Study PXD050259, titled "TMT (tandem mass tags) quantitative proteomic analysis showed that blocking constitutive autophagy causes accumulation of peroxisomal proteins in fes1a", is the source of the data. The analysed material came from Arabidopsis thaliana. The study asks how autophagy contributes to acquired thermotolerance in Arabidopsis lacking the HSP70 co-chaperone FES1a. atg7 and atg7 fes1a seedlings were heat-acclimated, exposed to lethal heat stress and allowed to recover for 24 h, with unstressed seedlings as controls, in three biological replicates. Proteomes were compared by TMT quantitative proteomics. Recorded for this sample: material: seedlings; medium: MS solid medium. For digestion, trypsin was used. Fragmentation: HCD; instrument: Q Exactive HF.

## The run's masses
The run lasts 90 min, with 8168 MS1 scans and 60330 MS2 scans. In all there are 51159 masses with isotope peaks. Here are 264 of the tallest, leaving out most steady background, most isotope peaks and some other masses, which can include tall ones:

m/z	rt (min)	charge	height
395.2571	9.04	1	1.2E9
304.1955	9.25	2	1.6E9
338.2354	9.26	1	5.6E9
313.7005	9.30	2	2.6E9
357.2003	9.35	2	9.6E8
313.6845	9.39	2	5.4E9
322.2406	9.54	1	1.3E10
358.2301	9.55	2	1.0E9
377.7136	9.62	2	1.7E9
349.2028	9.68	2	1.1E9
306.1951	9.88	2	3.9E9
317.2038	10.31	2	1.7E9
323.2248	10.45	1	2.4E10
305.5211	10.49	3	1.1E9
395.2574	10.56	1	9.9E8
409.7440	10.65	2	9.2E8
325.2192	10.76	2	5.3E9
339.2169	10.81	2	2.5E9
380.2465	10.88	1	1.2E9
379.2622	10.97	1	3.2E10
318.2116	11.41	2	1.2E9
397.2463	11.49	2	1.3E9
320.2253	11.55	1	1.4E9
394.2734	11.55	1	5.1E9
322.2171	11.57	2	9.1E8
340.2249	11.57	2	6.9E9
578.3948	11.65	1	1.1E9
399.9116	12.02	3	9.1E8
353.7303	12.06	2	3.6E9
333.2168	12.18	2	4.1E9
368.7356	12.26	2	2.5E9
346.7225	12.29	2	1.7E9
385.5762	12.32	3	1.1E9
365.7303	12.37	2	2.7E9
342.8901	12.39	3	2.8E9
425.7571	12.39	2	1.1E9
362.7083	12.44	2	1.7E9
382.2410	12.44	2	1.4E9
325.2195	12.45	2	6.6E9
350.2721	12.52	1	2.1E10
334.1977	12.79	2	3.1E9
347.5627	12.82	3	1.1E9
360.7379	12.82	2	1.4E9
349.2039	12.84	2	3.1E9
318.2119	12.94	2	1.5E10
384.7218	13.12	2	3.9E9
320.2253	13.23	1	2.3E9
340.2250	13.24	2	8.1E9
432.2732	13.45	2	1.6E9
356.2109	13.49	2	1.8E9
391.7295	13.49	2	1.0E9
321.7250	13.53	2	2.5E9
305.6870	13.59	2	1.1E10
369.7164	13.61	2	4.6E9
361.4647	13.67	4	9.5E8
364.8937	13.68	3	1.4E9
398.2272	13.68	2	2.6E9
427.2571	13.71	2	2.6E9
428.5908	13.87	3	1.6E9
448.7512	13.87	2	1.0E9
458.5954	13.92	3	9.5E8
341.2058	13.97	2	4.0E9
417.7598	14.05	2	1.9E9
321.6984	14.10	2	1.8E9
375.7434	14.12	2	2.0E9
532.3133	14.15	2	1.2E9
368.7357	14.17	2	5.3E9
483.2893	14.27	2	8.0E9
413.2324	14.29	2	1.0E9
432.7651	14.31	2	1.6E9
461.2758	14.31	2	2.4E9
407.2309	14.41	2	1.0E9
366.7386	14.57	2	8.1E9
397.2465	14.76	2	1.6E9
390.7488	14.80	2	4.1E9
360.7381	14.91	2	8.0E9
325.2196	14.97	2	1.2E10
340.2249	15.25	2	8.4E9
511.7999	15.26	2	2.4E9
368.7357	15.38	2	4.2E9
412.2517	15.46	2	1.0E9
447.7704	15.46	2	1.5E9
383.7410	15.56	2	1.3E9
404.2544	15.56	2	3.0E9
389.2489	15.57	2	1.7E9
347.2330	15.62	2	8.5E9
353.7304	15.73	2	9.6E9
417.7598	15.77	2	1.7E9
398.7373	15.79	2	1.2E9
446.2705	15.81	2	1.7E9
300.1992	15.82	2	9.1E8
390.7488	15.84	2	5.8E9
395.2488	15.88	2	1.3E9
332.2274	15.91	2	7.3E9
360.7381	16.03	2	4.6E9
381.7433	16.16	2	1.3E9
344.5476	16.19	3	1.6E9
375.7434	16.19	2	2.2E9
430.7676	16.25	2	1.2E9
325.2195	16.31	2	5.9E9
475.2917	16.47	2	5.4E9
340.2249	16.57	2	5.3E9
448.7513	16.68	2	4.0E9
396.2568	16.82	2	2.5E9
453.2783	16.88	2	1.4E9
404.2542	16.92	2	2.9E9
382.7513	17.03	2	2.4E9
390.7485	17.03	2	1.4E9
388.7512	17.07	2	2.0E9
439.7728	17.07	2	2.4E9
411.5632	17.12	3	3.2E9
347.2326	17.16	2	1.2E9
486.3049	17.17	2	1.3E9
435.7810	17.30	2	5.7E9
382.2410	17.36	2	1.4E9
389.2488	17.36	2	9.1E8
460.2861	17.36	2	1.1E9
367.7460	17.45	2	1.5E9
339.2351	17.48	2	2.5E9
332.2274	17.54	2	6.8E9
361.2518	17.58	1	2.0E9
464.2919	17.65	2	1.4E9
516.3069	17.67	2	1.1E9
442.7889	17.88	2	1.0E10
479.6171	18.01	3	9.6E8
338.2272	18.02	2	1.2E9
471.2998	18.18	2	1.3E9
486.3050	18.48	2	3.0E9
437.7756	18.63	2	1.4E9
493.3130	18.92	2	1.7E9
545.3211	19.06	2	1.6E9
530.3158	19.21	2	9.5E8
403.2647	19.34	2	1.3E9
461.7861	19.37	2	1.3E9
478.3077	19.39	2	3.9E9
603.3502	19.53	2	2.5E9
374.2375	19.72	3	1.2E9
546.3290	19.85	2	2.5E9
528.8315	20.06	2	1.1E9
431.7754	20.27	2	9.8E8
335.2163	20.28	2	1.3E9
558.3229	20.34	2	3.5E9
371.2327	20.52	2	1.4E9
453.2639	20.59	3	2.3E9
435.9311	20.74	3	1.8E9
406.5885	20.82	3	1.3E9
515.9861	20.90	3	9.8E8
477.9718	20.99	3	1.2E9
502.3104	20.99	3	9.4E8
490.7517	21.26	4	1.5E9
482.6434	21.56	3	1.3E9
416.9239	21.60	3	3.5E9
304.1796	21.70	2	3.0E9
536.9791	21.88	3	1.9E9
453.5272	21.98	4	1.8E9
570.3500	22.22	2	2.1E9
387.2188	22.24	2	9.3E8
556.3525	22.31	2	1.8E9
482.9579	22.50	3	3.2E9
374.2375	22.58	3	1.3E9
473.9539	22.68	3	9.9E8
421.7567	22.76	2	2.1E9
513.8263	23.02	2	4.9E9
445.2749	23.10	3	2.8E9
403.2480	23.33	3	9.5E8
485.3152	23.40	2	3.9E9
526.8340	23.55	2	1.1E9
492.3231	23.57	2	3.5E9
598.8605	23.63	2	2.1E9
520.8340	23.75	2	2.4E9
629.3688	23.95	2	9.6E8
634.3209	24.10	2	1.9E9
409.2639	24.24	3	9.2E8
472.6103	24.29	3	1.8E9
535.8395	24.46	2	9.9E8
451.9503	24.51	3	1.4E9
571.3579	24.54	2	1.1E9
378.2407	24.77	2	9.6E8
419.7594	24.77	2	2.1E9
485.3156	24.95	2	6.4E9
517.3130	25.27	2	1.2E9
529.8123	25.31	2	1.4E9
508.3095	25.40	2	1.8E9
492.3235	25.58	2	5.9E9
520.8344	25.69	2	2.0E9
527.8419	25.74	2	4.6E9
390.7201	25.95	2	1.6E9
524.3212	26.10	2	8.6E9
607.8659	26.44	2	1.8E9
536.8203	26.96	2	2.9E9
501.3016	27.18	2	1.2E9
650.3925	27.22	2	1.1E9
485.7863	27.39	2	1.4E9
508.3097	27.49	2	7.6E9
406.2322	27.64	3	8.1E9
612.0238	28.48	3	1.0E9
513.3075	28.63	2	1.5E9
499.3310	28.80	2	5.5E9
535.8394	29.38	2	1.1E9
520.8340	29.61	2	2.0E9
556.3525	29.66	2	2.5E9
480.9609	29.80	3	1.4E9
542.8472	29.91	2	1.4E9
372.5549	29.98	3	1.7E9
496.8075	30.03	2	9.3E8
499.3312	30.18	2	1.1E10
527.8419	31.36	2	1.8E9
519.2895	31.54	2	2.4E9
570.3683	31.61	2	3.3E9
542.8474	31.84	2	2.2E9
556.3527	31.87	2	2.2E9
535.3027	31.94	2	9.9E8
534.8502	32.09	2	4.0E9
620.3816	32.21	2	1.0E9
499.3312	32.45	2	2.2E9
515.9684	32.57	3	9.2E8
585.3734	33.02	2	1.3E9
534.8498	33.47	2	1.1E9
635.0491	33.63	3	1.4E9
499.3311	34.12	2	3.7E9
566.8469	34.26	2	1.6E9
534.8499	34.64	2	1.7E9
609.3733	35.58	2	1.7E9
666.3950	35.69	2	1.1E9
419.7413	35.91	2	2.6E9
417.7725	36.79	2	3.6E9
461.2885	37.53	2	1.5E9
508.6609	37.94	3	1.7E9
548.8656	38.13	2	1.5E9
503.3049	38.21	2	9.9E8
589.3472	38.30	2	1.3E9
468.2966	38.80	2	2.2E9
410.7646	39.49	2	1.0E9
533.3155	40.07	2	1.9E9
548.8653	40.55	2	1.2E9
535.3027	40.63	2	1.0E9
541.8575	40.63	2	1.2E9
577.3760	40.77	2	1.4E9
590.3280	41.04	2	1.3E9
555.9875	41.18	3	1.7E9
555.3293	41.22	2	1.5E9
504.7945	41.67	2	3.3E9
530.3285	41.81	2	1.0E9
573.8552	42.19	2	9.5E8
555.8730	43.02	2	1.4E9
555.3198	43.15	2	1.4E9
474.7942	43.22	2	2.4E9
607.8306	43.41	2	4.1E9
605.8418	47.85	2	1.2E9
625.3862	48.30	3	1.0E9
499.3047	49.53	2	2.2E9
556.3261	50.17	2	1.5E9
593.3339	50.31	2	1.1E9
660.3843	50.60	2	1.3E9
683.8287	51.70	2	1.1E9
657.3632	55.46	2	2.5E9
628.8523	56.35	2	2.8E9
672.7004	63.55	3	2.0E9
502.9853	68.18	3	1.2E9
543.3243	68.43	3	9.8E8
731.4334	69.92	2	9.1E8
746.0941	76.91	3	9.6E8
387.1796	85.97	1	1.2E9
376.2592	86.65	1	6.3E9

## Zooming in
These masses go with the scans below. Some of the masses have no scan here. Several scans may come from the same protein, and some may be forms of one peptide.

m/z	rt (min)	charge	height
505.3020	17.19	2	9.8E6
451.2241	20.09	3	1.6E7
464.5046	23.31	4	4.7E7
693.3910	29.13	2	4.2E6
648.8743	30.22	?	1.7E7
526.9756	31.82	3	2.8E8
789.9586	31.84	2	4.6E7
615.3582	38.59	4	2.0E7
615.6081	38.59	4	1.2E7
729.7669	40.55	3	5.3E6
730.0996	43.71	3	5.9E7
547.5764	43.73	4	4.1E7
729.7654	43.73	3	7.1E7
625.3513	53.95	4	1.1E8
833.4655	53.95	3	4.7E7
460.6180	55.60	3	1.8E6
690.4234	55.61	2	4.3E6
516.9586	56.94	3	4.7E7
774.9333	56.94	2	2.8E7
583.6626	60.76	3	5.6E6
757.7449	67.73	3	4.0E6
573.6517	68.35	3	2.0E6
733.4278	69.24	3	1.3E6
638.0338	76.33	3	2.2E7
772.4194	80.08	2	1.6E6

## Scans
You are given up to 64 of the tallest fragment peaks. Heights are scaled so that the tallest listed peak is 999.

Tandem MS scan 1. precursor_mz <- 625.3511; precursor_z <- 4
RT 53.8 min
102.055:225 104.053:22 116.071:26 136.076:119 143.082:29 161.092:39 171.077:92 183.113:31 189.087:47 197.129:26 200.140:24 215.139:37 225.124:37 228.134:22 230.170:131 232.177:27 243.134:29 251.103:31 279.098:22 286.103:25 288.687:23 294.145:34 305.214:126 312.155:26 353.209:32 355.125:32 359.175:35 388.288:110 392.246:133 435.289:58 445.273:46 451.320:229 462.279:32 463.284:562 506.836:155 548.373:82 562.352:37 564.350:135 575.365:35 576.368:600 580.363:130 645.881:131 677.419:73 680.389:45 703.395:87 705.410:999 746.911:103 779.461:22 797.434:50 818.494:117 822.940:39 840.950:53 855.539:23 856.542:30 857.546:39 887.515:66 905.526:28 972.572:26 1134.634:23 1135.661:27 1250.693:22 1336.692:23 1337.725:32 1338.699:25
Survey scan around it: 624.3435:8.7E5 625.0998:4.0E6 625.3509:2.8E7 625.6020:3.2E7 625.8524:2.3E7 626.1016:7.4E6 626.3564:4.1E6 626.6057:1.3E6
Top hit: [+304.2071]-SAIELSTSDYDK[+304.2071]EK[+304.2071]
Confidence: very high
Assigned peaks: 102.055 = imm. E, 136.076 = imm. Y, 161.092 = ST-CO internal, 171.077 = ST-H2O internal, 189.087 = ST internal, 215.139 = IE-CO internal, 225.124 = IE-H2O internal, 243.134 = IE internal, 251.103 = DY-CO internal, 279.098 = DY internal, 305.214 = tag ion, 392.246 = b1, 435.289 = a2, 445.273 = b2-H2O, 451.320 = y1, 463.284 = b2, 506.836 = y3²⁺, 548.373 = a3, 562.352 = y2-H2O, 564.350 = y4²⁺, 576.368 = b3, 580.363 = y2, 645.881 = y5²⁺, 677.419 = a4, 703.395 = y6²⁺, 705.410 = b4, 746.911 = y7²⁺, 797.434 = y8²⁺, 818.494 = b5, 840.950 = y9²⁺, 887.515 = b6-H2O, 905.526 = b6

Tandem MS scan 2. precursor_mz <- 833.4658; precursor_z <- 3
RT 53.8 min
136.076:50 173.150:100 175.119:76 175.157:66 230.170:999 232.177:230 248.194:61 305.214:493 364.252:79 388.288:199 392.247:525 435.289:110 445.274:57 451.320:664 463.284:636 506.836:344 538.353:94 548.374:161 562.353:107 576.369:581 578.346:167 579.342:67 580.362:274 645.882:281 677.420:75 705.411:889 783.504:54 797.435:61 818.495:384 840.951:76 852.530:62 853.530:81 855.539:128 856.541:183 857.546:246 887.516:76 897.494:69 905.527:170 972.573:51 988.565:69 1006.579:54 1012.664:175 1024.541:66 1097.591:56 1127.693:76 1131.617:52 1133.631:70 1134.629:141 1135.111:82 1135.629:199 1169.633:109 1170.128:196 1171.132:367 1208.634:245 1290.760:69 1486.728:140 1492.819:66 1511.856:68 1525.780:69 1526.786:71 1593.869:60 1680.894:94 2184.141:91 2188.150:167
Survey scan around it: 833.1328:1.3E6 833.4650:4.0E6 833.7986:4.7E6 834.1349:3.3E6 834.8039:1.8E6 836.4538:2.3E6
The same neutral mass as scan 1, in a different charge state and at about the same time. Recurring here: scan 1's b5, b6, y1, y2, y3²⁺, y5²⁺, y8²⁺ and y9²⁺.
Top hit: [+304.2071]-SAIELSTSDYDK[+304.2071]EK[+304.2071]
Confidence: very high
Assigned peaks: 136.076 = imm. Y, 305.214 = tag ion, 364.252 = a1, 392.247 = b1, 435.289 = a2, 445.274 = b2-H2O, 451.320 = y1, 463.284 = b2, 506.836 = y3²⁺, 548.374 = a3, 562.353 = y2-H2O, 576.369 = b3, 580.362 = y2, 645.882 = y5²⁺, 677.420 = a4, 705.411 = b4, 797.435 = y8²⁺, 818.495 = b5, 840.951 = y9²⁺, 887.516 = b6-H2O, 897.494 = y10²⁺, 905.527 = b6, 988.565 = b7-H2O, 1006.579 = b7, 1012.664 = y3, 1024.541 = b13²⁺, 1127.693 = y4, 1208.634 = b9, 1290.760 = y5, 1486.728 = b11, 1492.819 = y7, 1593.869 = y8, 1680.894 = y9

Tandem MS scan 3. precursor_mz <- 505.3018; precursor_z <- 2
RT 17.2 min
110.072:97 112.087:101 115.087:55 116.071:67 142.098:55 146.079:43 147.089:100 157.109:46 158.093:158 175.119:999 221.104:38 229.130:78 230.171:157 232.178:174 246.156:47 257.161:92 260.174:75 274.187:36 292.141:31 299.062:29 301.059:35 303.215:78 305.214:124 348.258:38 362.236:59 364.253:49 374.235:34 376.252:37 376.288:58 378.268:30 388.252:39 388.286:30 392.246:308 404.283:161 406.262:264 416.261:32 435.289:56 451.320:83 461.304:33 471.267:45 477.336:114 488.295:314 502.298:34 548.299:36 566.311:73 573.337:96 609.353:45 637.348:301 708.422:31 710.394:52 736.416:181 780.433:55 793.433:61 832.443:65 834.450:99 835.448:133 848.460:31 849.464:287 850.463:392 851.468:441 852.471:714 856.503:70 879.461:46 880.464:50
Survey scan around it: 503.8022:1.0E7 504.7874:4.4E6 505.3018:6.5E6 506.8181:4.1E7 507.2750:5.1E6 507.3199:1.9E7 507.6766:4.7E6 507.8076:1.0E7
Top hit: [+304.2071]-SSSAVVR
Confidence: very high
Assigned peaks: 112.087 = imm. R-NH3, 157.109 = y1-H2O, 158.093 = y1-NH3, 175.119 = y1, 257.161 = y2-NH3, 274.187 = y2, 305.214 = tag ion, 364.253 = a1, 392.246 = b1, 548.299 = b3-H2O, 566.311 = b3, 609.353 = a4, 637.348 = b4, 708.422 = a5, 736.416 = b5

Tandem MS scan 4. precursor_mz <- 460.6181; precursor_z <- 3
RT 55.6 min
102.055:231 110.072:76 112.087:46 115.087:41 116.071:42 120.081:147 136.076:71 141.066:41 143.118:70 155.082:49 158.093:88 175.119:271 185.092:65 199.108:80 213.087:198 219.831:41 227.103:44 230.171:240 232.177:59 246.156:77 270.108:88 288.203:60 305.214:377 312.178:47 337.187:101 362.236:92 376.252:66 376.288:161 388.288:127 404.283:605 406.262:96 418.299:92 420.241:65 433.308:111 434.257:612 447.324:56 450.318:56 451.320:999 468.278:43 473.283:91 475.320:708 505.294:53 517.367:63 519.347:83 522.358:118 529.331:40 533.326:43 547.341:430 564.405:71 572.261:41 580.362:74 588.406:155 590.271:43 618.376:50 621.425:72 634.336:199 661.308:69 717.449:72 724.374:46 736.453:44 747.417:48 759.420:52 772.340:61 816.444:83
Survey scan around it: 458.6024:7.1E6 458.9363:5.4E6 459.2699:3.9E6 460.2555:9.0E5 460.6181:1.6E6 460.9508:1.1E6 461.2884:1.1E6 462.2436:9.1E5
Top hit: [+304.2071]-ELPDGLK[+304.2071]
Confidence: high
Assigned peaks: 102.055 = imm. E, 246.156 = y4³⁺, 270.108 = PDG internal, 305.214 = tag ion, 406.262 = a1, 433.308 = y1-H2O, 434.257 = b1, 451.320 = y1, 519.347 = a2, 529.331 = b2-H2O, 547.341 = b2, 564.405 = y2, 621.425 = y3, 736.453 = y4, 759.420 = b4, 816.444 = b5

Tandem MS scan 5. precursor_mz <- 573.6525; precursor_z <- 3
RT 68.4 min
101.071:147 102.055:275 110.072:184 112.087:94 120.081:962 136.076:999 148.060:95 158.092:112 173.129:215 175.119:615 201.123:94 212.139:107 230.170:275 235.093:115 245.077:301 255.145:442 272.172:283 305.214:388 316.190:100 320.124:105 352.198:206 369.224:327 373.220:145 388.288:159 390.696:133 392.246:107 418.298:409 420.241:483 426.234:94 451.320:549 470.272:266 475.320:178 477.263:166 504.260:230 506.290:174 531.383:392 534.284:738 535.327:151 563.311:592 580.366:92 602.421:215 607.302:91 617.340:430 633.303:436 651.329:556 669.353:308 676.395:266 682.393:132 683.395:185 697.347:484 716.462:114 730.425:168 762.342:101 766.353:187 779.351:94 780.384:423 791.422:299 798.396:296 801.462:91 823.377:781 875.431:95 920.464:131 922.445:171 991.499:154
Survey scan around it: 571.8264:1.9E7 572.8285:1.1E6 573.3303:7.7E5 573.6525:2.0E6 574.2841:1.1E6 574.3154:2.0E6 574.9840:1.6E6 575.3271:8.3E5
Top hit: [+304.2071]-LLANQLEPMTER
Confidence: very high
Assigned peaks: 101.071 = imm. Q, 102.055 = imm. E, 112.087 = imm. R-NH3, 158.092 = y1-NH3, 175.119 = y1, 305.214 = tag ion, 418.298 = b1, 531.383 = b2, 602.421 = b3, 633.303 = y5, 651.329 = y11²⁺, 716.462 = b4, 762.342 = y6, 875.431 = y7
Probably co-isolated: [+304.2071]-SNGIDEALFTPPR (3+), giving 272.172 = y2, 369.224 = y3, 470.272 = y4, 506.290 = b2, 563.311 = b3, 617.340 = y5, 676.395 = b4, 730.425 = y6, 791.422 = b5, 801.462 = y7, 920.464 = b6, 991.499 = b7

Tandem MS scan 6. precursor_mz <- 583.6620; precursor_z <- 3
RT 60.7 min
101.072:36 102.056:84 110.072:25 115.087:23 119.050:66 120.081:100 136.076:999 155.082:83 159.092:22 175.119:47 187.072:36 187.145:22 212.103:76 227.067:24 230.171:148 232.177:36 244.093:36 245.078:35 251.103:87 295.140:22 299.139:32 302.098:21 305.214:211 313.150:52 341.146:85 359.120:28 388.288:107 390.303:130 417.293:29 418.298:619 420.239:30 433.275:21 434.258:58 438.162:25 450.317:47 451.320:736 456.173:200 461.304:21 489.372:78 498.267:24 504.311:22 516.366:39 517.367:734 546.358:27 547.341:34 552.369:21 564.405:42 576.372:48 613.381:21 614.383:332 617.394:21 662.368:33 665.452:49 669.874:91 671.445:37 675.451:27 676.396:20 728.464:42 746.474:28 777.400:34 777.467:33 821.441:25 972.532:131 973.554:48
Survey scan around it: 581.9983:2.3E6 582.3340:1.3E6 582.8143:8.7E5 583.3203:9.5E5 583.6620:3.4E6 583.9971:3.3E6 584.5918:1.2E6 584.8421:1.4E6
Top hit: [+304.2071]-LVPGGEDYYK[+304.2071]
Confidence: very high
Assigned peaks: 102.056 = imm. E, 136.076 = imm. Y, 155.082 = PG internal, 187.072 = GE internal, 212.103 = PGG internal, 227.067 = ED-H2O internal, 244.093 = GGE internal, 245.078 = ED internal, 302.098 = GED internal, 305.214 = tag ion, 341.146 = PGGE internal, 359.120 = GGED internal, 390.303 = a1, 418.298 = b1, 451.320 = y1, 456.173 = PGGED internal, 489.372 = a2, 517.367 = b2, 614.383 = y2, 671.445 = b4, 728.464 = b5, 972.532 = b7

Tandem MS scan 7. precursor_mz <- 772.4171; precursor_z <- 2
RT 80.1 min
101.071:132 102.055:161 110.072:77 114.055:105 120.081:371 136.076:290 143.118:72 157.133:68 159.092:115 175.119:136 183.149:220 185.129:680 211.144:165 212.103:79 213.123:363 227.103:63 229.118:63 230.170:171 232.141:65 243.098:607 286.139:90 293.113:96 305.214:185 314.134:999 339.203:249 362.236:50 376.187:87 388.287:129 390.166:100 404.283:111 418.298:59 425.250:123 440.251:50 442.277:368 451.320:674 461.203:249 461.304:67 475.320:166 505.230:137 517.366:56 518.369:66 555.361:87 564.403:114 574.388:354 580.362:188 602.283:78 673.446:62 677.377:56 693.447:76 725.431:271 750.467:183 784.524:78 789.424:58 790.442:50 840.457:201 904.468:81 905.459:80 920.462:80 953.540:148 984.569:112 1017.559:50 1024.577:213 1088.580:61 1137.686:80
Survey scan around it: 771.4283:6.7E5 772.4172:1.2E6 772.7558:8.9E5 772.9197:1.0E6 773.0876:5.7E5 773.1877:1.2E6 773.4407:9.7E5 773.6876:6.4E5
Top hit: [+42.0106]-AEAFVSFGLEK[+304.2071]
Confidence: very high
Assigned peaks: 102.055 = imm. E, 114.055 = b1, 120.081 = imm. F, 243.098 = b2, 286.139 = a3, 305.214 = tag ion, 314.134 = b3, 451.320 = y1, 461.203 = b4, 580.362 = y2, 693.447 = y3, 750.467 = y4, 984.569 = y6

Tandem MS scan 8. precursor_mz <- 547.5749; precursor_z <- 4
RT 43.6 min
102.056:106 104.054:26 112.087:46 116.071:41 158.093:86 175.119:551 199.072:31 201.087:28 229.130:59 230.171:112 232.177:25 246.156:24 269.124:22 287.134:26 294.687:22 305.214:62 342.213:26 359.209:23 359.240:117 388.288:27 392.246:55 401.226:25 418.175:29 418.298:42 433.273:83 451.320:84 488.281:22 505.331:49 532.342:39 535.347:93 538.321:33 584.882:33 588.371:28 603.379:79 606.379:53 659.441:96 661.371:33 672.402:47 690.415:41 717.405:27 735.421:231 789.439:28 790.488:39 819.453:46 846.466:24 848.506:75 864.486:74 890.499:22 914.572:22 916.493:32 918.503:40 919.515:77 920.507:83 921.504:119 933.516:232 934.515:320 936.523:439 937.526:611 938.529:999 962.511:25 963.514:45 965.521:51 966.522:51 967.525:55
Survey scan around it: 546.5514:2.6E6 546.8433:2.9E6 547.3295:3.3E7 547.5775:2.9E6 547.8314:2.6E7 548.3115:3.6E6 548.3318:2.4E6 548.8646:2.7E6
Top hit: [+304.2071]-IGGASEAEVGEK[+304.2071]K[+304.2071]
Confidence: high
Assigned peaks: 102.056 = imm. E, 305.214 = tag ion, 418.298 = b1, 433.273 = y6³⁺, 451.320 = y1, 532.342 = b3, 535.347 = y4²⁺, 584.882 = y5²⁺, 603.379 = b4, 672.402 = b5-H2O, 690.415 = b5, 819.453 = b6, 890.499 = b7

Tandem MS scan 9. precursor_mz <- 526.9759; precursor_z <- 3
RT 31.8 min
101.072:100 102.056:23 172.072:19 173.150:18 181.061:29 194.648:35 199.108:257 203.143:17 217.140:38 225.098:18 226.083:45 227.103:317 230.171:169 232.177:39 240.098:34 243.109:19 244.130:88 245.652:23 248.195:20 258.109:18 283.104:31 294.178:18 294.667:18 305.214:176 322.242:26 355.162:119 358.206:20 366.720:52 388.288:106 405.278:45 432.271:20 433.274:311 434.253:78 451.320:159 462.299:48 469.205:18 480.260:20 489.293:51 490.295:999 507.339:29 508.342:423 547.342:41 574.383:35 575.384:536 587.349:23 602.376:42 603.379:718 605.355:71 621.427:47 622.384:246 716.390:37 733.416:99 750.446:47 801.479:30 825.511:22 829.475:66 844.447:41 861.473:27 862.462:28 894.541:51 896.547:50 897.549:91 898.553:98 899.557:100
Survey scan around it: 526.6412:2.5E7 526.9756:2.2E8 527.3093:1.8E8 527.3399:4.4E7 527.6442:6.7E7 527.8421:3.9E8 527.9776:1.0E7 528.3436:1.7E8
Top hit: [+304.2071]-QGLPEQNGK[+304.2071]
Confidence: very high
Assigned peaks: 101.072 = imm. Q, 102.056 = imm. E, 172.072 = NG internal, 199.108 = PE-CO internal, 227.103 = PE internal, 240.098 = EQ-H2O internal, 243.109 = QN internal, 258.109 = EQ internal, 305.214 = tag ion, 355.162 = PEQ internal, 405.278 = a1, 433.274 = b1, 451.320 = y1, 462.299 = a2, 469.205 = PEQN internal, 480.260 = y6-NH3²⁺, 490.295 = b2, 508.342 = y2, 575.384 = a3, 603.379 = b3, 605.355 = y3-NH3, 622.384 = y3, 733.416 = y4-NH3, 750.446 = y4, 801.479 = a5, 829.475 = b5, 861.473 = y5-H2O, 862.462 = y5-NH3

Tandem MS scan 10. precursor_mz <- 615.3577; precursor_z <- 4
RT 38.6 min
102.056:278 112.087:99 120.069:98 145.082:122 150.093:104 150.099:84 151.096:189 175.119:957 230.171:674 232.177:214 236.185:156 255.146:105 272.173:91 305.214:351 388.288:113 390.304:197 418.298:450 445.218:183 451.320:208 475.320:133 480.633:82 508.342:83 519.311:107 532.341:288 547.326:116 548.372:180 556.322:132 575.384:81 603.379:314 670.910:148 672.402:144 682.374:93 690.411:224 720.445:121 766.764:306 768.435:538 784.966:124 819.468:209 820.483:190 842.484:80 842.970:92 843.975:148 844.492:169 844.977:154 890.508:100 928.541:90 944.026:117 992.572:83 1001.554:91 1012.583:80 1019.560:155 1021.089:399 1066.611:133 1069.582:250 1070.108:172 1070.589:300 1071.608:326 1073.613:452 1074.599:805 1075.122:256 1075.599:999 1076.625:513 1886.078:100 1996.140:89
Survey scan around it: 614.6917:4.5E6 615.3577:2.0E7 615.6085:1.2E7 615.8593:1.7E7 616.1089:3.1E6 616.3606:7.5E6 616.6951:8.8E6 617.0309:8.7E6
Relative to scan 8, the neutral mass is about 271.13 Da heavier. Shared peaks include that scan's b1, b3, b4 and b5. Shifted by that mass, divided by the ion's charge: that scan's y4²⁺ to 670.910 (y6²⁺ here), y5²⁺ to 720.445 (y7²⁺ here).
Top hit: [+304.2071]-IGGASEAEVGEK[+304.2071]K[+304.2071]DR
Confidence: very high
Assigned peaks: 102.056 = imm. E, 112.087 = imm. R-NH3, 175.119 = y1, 305.214 = tag ion, 390.304 = a1, 418.298 = b1, 475.320 = b2, 480.633 = y7³⁺, 532.341 = b3, 547.326 = y9³⁺, 575.384 = a4, 603.379 = b4, 670.910 = y6²⁺, 672.402 = b5-H2O, 690.411 = b5, 720.445 = y7²⁺, 784.966 = y8²⁺, 820.483 = y9²⁺, 1076.625 = b13-NH3²⁺

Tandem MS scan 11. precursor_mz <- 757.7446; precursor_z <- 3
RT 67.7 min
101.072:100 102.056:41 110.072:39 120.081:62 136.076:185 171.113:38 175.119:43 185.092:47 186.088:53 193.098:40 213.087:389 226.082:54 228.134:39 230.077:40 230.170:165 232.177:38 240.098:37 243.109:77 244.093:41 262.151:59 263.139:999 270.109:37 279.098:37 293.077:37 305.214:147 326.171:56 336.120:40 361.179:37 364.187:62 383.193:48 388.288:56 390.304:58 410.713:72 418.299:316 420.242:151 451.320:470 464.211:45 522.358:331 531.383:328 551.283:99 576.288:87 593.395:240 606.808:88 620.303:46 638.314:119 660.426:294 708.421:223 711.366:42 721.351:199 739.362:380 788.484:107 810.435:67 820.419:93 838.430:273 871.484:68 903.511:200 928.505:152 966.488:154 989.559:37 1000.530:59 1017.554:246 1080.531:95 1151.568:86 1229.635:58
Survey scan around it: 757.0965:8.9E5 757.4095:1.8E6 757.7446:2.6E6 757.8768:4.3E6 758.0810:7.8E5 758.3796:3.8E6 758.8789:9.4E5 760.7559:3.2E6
Top hit: [+304.2071]-LLEQDNPDLGYDAAK[+304.2071] via the M+1 peak
Confidence: very high
Assigned peaks: 101.072 = imm. Q, 102.056 = imm. E, 136.076 = imm. Y, 305.214 = tag ion, 326.171 = PDL internal, 336.120 = GYD internal, 383.193 = PDLG internal, 390.304 = a1, 418.299 = b1, 451.320 = y1, 522.358 = y2, 531.383 = b2, 593.395 = y3, 660.426 = b3, 708.421 = y4, 788.484 = b4, 871.484 = y5, 903.511 = b5, 928.505 = y6, 989.559 = a6, 1000.530 = b6-NH3, 1017.554 = b6, 1229.635 = b8

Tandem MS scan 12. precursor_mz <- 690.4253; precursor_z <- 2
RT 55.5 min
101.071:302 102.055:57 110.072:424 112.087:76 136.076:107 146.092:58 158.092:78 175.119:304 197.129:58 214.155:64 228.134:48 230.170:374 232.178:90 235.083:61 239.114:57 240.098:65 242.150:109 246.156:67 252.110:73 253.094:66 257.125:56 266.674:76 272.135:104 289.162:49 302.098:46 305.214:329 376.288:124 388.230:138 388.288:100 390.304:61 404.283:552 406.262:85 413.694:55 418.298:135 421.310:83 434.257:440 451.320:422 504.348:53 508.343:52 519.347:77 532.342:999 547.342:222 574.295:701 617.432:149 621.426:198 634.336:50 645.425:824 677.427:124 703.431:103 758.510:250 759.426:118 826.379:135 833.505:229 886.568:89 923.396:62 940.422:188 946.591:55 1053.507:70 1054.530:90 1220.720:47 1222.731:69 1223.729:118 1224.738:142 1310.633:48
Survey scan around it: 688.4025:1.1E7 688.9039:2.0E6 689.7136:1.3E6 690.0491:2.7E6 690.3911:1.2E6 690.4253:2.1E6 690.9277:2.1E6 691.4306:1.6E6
Same neutral mass as scan 4, in a different charge state and at about the same time. Recurring here: that scan's b1, b2, b4, y1 and y3.
Top hit: [+304.2071]-ELPDGLK[+304.2071]
Confidence: high
Assigned peaks: 102.055 = imm. E, 305.214 = tag ion, 406.262 = a1, 434.257 = b1, 451.320 = y1, 519.347 = a2, 547.342 = b2, 621.426 = y3, 759.426 = b4, 833.505 = y5, 946.591 = y6
Probably co-isolated: [+304.2071]-VQIIQQINHDGEVNR (3+), giving 175.119 = y1, 289.162 = y2, 388.230 = y3, 532.342 = b2, 574.295 = y5, 645.425 = b3, 758.510 = b4, 826.379 = y7, 886.568 = b5, 940.422 = y8, 1053.507 = y9

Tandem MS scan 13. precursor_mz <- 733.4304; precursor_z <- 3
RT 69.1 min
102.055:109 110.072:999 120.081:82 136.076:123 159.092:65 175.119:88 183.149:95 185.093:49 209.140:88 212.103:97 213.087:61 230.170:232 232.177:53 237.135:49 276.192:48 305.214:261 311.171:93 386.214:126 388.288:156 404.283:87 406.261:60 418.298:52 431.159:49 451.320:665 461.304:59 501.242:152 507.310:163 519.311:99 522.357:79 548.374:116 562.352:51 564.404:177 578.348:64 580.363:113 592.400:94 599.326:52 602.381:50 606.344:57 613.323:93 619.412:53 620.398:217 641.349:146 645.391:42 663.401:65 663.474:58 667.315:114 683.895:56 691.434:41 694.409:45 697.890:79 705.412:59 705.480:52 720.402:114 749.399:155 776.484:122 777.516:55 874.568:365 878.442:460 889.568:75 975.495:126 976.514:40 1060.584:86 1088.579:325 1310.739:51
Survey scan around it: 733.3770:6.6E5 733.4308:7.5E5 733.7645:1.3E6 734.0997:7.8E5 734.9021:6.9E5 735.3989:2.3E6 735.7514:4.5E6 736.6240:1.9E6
Top hit: [+304.2071]-VDTEEPIHVPNVLK[+304.2071]
Confidence: very high
Assigned peaks: 102.055 = imm. E, 110.072 = imm. H, 209.140 = HV-CO internal, 212.103 = PN internal, 237.135 = HV internal, 305.214 = tag ion, 311.171 = VPN internal, 404.283 = b1, 451.320 = y1, 519.311 = b2, 564.404 = y2, 613.323 = b8²⁺, 663.474 = y3, 749.399 = b4, 777.516 = y4, 874.568 = y5, 878.442 = b5, 975.495 = b6, 1060.584 = a7, 1088.579 = b7

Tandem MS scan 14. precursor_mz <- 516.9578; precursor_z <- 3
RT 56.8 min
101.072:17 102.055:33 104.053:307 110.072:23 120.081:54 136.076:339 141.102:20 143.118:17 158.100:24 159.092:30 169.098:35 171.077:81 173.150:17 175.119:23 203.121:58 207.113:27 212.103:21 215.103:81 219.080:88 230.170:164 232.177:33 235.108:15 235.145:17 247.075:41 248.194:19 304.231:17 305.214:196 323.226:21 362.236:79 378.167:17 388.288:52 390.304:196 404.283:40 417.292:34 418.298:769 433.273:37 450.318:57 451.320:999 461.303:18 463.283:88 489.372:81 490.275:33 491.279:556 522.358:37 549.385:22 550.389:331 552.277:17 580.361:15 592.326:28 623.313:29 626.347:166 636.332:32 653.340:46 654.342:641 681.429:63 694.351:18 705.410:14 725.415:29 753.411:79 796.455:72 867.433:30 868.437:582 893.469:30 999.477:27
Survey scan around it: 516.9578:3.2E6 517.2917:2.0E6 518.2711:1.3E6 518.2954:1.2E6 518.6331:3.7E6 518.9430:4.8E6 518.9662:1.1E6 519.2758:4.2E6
Top hit: [+304.2071]-GEYVDMVK[+304.2071]
Confidence: very high
Assigned peaks: 102.055 = imm. E, 104.053 = imm. M, 136.076 = imm. Y, 215.103 = VD internal, 219.080 = DM-CO internal, 247.075 = DM internal, 305.214 = tag ion, 362.236 = b1, 378.167 = YVD internal, 451.320 = y1, 463.283 = a2, 491.279 = b2, 550.389 = y2, 626.347 = a3, 636.332 = b3-H2O, 654.342 = b3, 681.429 = y3, 725.415 = a4, 753.411 = b4, 796.455 = y4, 868.437 = b5, 999.477 = b6

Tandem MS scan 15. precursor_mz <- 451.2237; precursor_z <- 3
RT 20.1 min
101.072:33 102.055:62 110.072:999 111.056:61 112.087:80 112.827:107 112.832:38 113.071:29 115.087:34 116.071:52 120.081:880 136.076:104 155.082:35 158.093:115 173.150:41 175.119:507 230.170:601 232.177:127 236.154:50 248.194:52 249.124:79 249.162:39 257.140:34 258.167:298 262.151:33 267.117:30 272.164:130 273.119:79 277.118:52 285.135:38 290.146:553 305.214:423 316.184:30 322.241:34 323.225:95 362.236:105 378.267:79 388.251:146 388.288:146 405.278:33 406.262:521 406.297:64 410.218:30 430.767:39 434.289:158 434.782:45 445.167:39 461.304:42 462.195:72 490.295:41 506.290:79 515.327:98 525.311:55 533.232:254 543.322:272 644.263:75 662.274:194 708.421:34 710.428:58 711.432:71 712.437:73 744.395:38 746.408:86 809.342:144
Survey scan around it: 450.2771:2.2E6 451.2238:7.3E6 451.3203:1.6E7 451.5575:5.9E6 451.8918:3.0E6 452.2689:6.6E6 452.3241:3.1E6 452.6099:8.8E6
Top hit: [+304.2071]-THFEAGDDR
Confidence: very high
Assigned peaks: 102.055 = imm. E, 110.072 = imm. H, 112.087 = imm. R-NH3, 120.081 = imm. F, 158.093 = y1-NH3, 175.119 = y1, 249.124 = FE-CO internal, 257.140 = HF-CO internal, 267.117 = y5²⁺, 272.164 = b2²⁺, 273.119 = y2-NH3, 277.118 = FE internal, 285.135 = HF internal, 290.146 = y2, 305.214 = tag ion, 378.267 = a1, 406.262 = b1, 410.218 = b4²⁺, 445.167 = y4-NH3, 462.195 = y4, 515.327 = a2, 525.311 = b2-H2O, 533.232 = y5, 543.322 = b2, 644.263 = y6-H2O, 662.274 = y6, 809.342 = y7

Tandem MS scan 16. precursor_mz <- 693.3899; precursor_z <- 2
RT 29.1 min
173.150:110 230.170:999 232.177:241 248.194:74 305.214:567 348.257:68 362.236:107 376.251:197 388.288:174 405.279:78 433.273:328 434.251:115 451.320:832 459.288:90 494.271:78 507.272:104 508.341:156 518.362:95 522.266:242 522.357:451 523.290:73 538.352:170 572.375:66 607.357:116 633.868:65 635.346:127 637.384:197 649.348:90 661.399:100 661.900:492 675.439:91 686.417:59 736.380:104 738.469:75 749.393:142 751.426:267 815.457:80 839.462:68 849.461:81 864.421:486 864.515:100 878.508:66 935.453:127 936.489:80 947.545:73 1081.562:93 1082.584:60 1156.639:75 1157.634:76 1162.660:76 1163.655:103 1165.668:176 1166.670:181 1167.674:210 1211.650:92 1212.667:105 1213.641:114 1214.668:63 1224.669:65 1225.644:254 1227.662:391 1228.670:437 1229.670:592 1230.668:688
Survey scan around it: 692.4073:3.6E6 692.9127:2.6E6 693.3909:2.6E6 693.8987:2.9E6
Top hit: [+304.2071]-GC[+57.0215]INDAK[+304.2071]
Confidence: very high
Assigned peaks: 305.214 = tag ion, 362.236 = b1, 451.320 = y1, 494.271 = a2, 522.266 = b2, 522.357 = y2, 607.357 = a3, 635.346 = b3, 637.384 = y3, 749.393 = b4, 751.426 = y4, 864.421 = b5, 864.515 = y5, 935.453 = b6

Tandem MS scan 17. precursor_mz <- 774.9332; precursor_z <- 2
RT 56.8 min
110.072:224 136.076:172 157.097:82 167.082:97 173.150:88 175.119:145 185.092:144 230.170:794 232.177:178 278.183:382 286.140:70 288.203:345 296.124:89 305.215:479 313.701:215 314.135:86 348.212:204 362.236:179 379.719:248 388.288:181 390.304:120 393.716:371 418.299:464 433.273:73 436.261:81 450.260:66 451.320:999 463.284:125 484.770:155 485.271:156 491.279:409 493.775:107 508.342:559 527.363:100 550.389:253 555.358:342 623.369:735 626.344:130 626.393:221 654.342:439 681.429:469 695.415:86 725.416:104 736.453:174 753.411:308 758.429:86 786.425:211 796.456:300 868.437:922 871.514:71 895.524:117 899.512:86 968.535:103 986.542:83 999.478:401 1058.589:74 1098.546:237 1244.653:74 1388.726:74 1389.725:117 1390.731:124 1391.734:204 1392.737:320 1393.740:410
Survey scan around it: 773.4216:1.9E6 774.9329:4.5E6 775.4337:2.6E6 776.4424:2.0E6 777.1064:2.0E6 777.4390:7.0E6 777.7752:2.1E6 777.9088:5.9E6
The same neutral mass as scan 14, at another charge and at about the same time. The peaks in common include that scan's b3, b4, b5, b6, y1, y2, y3 and y4.
Top hit: [+304.2071]-GEYVDMVK[+304.2071]
Confidence: very high
Assigned peaks: 136.076 = imm. Y, 305.215 = tag ion, 362.236 = b1, 451.320 = y1, 463.284 = a2, 491.279 = b2, 550.389 = y2, 626.344 = a3, 654.342 = b3, 681.429 = y3, 725.416 = a4, 753.411 = b4, 796.456 = y4, 868.437 = b5, 895.524 = y5, 999.478 = b6, 1058.589 = y6, 1098.546 = b7

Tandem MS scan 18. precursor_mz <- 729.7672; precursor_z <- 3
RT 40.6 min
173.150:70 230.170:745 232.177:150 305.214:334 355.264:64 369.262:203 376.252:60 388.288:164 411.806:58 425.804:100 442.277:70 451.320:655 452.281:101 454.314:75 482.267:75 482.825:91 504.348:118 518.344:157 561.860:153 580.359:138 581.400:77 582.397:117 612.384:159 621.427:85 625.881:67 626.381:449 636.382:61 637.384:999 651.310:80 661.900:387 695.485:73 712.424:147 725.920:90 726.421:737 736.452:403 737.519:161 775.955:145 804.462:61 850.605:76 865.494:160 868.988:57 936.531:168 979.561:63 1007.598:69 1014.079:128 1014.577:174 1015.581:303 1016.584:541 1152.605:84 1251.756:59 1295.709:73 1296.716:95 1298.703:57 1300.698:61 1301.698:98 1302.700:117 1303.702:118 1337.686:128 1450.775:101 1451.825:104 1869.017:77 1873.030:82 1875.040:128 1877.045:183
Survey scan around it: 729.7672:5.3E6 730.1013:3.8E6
Top hit: [+304.2071]-K[+304.2071]IGGASEAEVGEK[+304.2071]
Confidence: very high
Assigned peaks: 305.214 = tag ion, 369.262 = b1²⁺, 425.804 = b2²⁺, 451.320 = y1, 454.314 = b3²⁺, 482.825 = b4²⁺, 518.344 = b5²⁺, 561.860 = b6²⁺, 580.359 = y2, 626.381 = b7²⁺, 637.384 = y3, 661.900 = b8²⁺, 726.421 = b9²⁺, 736.452 = y4, 737.519 = b1, 775.955 = b10²⁺, 804.462 = b11²⁺, 850.605 = b2, 865.494 = y5, 868.988 = b12²⁺, 936.531 = y6, 1152.605 = y8, 1251.756 = b7, 1337.686 = y11, 1450.775 = y12, 1451.825 = b9

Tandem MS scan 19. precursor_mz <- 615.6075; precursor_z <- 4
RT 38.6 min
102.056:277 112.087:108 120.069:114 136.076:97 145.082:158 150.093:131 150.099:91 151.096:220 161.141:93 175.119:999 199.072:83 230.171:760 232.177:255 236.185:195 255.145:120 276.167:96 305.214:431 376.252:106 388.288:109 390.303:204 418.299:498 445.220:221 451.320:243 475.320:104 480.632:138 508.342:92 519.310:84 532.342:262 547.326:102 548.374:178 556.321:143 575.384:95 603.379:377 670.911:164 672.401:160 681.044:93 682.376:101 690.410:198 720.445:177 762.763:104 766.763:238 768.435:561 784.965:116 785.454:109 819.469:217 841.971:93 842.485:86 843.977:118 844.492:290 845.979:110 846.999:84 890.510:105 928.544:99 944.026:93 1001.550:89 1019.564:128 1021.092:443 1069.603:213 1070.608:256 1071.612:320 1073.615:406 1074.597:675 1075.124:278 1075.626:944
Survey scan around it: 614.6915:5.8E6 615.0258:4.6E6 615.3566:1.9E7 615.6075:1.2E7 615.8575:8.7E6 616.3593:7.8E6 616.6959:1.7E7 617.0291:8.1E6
Top hit: [+304.2071]-IGGASEAEVGEK[+304.2071]K[+304.2071]DR via the M+1 peak
Confidence: very high
Assigned peaks: 102.056 = imm. E, 112.087 = imm. R-NH3, 175.119 = y1, 305.214 = tag ion, 390.303 = a1, 418.299 = b1, 475.320 = b2, 480.632 = y7³⁺, 532.342 = b3, 547.326 = y9³⁺, 575.384 = a4, 603.379 = b4, 670.911 = y6²⁺, 672.401 = b5-H2O, 681.044 = y14³⁺, 690.410 = b5, 720.445 = y7²⁺, 784.965 = y8²⁺

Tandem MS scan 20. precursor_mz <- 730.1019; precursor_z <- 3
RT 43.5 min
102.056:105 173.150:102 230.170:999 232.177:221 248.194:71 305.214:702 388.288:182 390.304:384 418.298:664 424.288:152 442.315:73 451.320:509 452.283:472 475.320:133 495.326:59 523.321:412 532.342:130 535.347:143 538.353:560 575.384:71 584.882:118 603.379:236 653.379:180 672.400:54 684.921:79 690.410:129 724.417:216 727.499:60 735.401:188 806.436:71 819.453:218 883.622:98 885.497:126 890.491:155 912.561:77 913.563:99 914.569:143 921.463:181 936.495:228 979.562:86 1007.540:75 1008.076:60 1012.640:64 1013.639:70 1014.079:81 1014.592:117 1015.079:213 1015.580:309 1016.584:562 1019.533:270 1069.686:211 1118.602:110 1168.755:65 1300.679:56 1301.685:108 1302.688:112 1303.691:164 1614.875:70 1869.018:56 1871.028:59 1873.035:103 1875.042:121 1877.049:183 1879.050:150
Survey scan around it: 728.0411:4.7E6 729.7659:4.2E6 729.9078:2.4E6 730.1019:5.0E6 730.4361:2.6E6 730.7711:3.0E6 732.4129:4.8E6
Top hit: [+304.2071]-IGGASEAEVGEK[+304.2071]K[+304.2071] via the M+1 peak
Confidence: very high
Assigned peaks: 102.056 = imm. E, 305.214 = tag ion, 390.304 = a1, 418.298 = b1, 442.315 = y2²⁺, 451.320 = y1, 475.320 = b2, 532.342 = b3, 535.347 = y4²⁺, 575.384 = a4, 584.882 = y5²⁺, 603.379 = b4, 672.400 = b5-H2O, 684.921 = y7²⁺, 690.410 = b5, 819.453 = b6, 883.622 = y2, 885.497 = y12²⁺, 890.491 = b7, 1019.533 = b8, 1069.686 = y4, 1118.602 = b9, 1168.755 = y5

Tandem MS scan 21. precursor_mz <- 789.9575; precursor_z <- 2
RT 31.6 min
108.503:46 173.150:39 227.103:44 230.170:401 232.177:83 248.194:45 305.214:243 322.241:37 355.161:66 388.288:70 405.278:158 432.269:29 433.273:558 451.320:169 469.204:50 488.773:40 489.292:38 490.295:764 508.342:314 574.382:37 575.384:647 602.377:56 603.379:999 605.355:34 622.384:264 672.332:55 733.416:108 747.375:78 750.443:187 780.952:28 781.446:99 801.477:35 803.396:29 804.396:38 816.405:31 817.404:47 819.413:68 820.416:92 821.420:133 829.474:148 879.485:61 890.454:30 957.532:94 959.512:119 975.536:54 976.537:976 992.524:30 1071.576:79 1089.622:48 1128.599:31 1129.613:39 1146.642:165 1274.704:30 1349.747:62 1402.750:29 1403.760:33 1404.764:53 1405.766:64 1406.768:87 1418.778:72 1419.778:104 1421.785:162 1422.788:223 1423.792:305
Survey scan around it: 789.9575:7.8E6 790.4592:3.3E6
The same neutral mass as scan 9, at another charge and at about the same time. Shared peaks include that scan's b1, b2, b3, b5, y1, y2, y3 and y4.
Top hit: [+304.2071]-QGLPEQNGK[+304.2071]
Confidence: very high
Assigned peaks: 227.103 = PE internal, 305.214 = tag ion, 355.161 = PEQ internal, 405.278 = a1, 433.273 = b1, 451.320 = y1, 469.204 = PEQN internal, 488.773 = y6²⁺, 490.295 = b2, 508.342 = y2, 575.384 = a3, 603.379 = b3, 605.355 = y3-NH3, 622.384 = y3, 733.416 = y4-NH3, 750.443 = y4, 780.952 = precursor-H2O²⁺, 781.446 = precursor-NH3²⁺, 801.477 = a5, 829.474 = b5, 879.485 = y5, 957.532 = b6, 959.512 = y6-NH3, 976.537 = y6, 1071.576 = b7, 1089.622 = y7, 1128.599 = b8, 1129.613 = y8-NH3, 1146.642 = y8

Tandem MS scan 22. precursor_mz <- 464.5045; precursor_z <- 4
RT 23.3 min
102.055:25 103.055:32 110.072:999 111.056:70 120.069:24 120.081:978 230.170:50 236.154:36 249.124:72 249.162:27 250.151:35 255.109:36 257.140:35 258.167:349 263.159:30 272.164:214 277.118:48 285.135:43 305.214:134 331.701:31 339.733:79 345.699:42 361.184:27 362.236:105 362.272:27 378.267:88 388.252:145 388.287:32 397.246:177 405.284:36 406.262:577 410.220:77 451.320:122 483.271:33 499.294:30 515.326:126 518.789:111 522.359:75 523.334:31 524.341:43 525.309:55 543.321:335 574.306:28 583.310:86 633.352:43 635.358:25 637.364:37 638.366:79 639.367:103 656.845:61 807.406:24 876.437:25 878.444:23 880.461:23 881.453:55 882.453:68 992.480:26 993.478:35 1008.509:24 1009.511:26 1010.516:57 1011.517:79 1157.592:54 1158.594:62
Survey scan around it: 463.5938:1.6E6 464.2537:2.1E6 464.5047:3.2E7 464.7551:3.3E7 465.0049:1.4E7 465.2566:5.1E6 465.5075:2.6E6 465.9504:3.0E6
Relative to scan 15, the neutral mass is about 503.34 Da heavier. The peaks in common include scan 15's b1, b2, b2²⁺ and b4²⁺. Shifted by that mass, divided by the ion's charge: that scan's y5²⁺ to 518.789 (y7²⁺ here).
Top hit: [+304.2071]-THFEAGDDRAK[+304.2071]
Confidence: very high
Assigned peaks: 102.055 = imm. E, 110.072 = imm. H, 120.081 = imm. F, 249.124 = FE-CO internal, 257.140 = HF-CO internal, 263.159 = b2-H2O²⁺, 272.164 = b2²⁺, 277.118 = FE internal, 285.135 = HF internal, 305.214 = tag ion, 339.733 = y3²⁺, 345.699 = b3²⁺, 378.267 = a1, 397.246 = y4²⁺, 406.262 = b1, 410.220 = b4²⁺, 451.320 = y1, 483.271 = y6²⁺, 515.326 = a2, 518.789 = y7²⁺, 522.359 = y2, 525.309 = b2-H2O, 543.321 = b2, 574.306 = y8-H2O²⁺, 583.310 = y8²⁺, 656.845 = y9²⁺

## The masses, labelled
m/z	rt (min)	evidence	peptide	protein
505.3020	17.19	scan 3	[+304.2071]-SSSAVVR	PSAG
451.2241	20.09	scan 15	[+304.2071]-THFEAGDDR	PSAG
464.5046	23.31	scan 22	[+304.2071]-THFEAGDDRAK[+304.2071]	PSAG
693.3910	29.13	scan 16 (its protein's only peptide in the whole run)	[+304.2071]-GC[+57.0215]INDAK[+304.2071]	AMC1 (rests on one peptide)
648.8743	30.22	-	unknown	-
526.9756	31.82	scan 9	[+304.2071]-QGLPEQNGK[+304.2071]	PSAG
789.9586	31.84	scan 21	[+304.2071]-QGLPEQNGK[+304.2071]	PSAG
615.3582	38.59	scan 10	[+304.2071]-IGGASEAEVGEK[+304.2071]K[+304.2071]DR	CPN60
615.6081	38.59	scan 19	[+304.2071]-IGGASEAEVGEK[+304.2071]K[+304.2071]DR via the M+1 peak	CPN60
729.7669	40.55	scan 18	[+304.2071]-K[+304.2071]IGGASEAEVGEK[+304.2071]	CPN60
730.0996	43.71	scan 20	[+304.2071]-IGGASEAEVGEK[+304.2071]K[+304.2071] via the M+1 peak	CPN60
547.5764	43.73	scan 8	[+304.2071]-IGGASEAEVGEK[+304.2071]K[+304.2071]	CPN60
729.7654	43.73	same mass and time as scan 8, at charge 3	[+304.2071]-IGGASEAEVGEK[+304.2071]K[+304.2071]	CPN60
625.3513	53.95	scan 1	[+304.2071]-SAIELSTSDYDK[+304.2071]EK[+304.2071]	CPN60
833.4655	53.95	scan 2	[+304.2071]-SAIELSTSDYDK[+304.2071]EK[+304.2071]	CPN60
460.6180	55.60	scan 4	[+304.2071]-ELPDGLK[+304.2071]	RPP8 (or a close relative)
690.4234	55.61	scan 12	[+304.2071]-ELPDGLK[+304.2071]	RPP8 (or a close relative)
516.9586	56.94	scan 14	[+304.2071]-GEYVDMVK[+304.2071]	CPN60
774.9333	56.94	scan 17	[+304.2071]-GEYVDMVK[+304.2071]	CPN60
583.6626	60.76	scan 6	[+304.2071]-LVPGGEDYYK[+304.2071]	RPP8 (or a close relative)
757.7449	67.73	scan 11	[+304.2071]-LLEQDNPDLGYDAAK[+304.2071] via the M+1 peak	CPN60 (or a close relative)
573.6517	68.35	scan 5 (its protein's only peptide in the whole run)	[+304.2071]-LLANQLEPMTER	TGA2 (or a close relative) (rests on one peptide)
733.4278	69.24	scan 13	[+304.2071]-VDTEEPIHVPNVLK[+304.2071]	RPP8
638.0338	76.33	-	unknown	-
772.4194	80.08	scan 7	[+42.0106]-AEAFVSFGLEK[+304.2071]	RPP8

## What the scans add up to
- Scans 1, 2, 8, 10, 11, 14, 17, 18, 19 and 20: 6 peptides of Chaperonin CPN60, mitochondrial (CPN60, P29197). These scans cover residues 381-394, 410-425 and 499-521 of its 577 residues. 1 of the peptides could also come from a close relative.
- Scans 3, 9, 15, 21 and 22: 4 peptides of Photosystem I reaction center subunit V, chloroplastic (PSAG, Q9S7N7). These scans cover residues 53-59 and 94-113 of its 160 residues.
- Scans 4, 6, 7, 12 and 13: 4 peptides of Disease resistance protein RPP8 (RPP8, Q8W4J9). These scans cover residues 2-12, 633-646, 858-864 and 885-894 of its 908 residues. 2 of the peptides could also come from a close relative.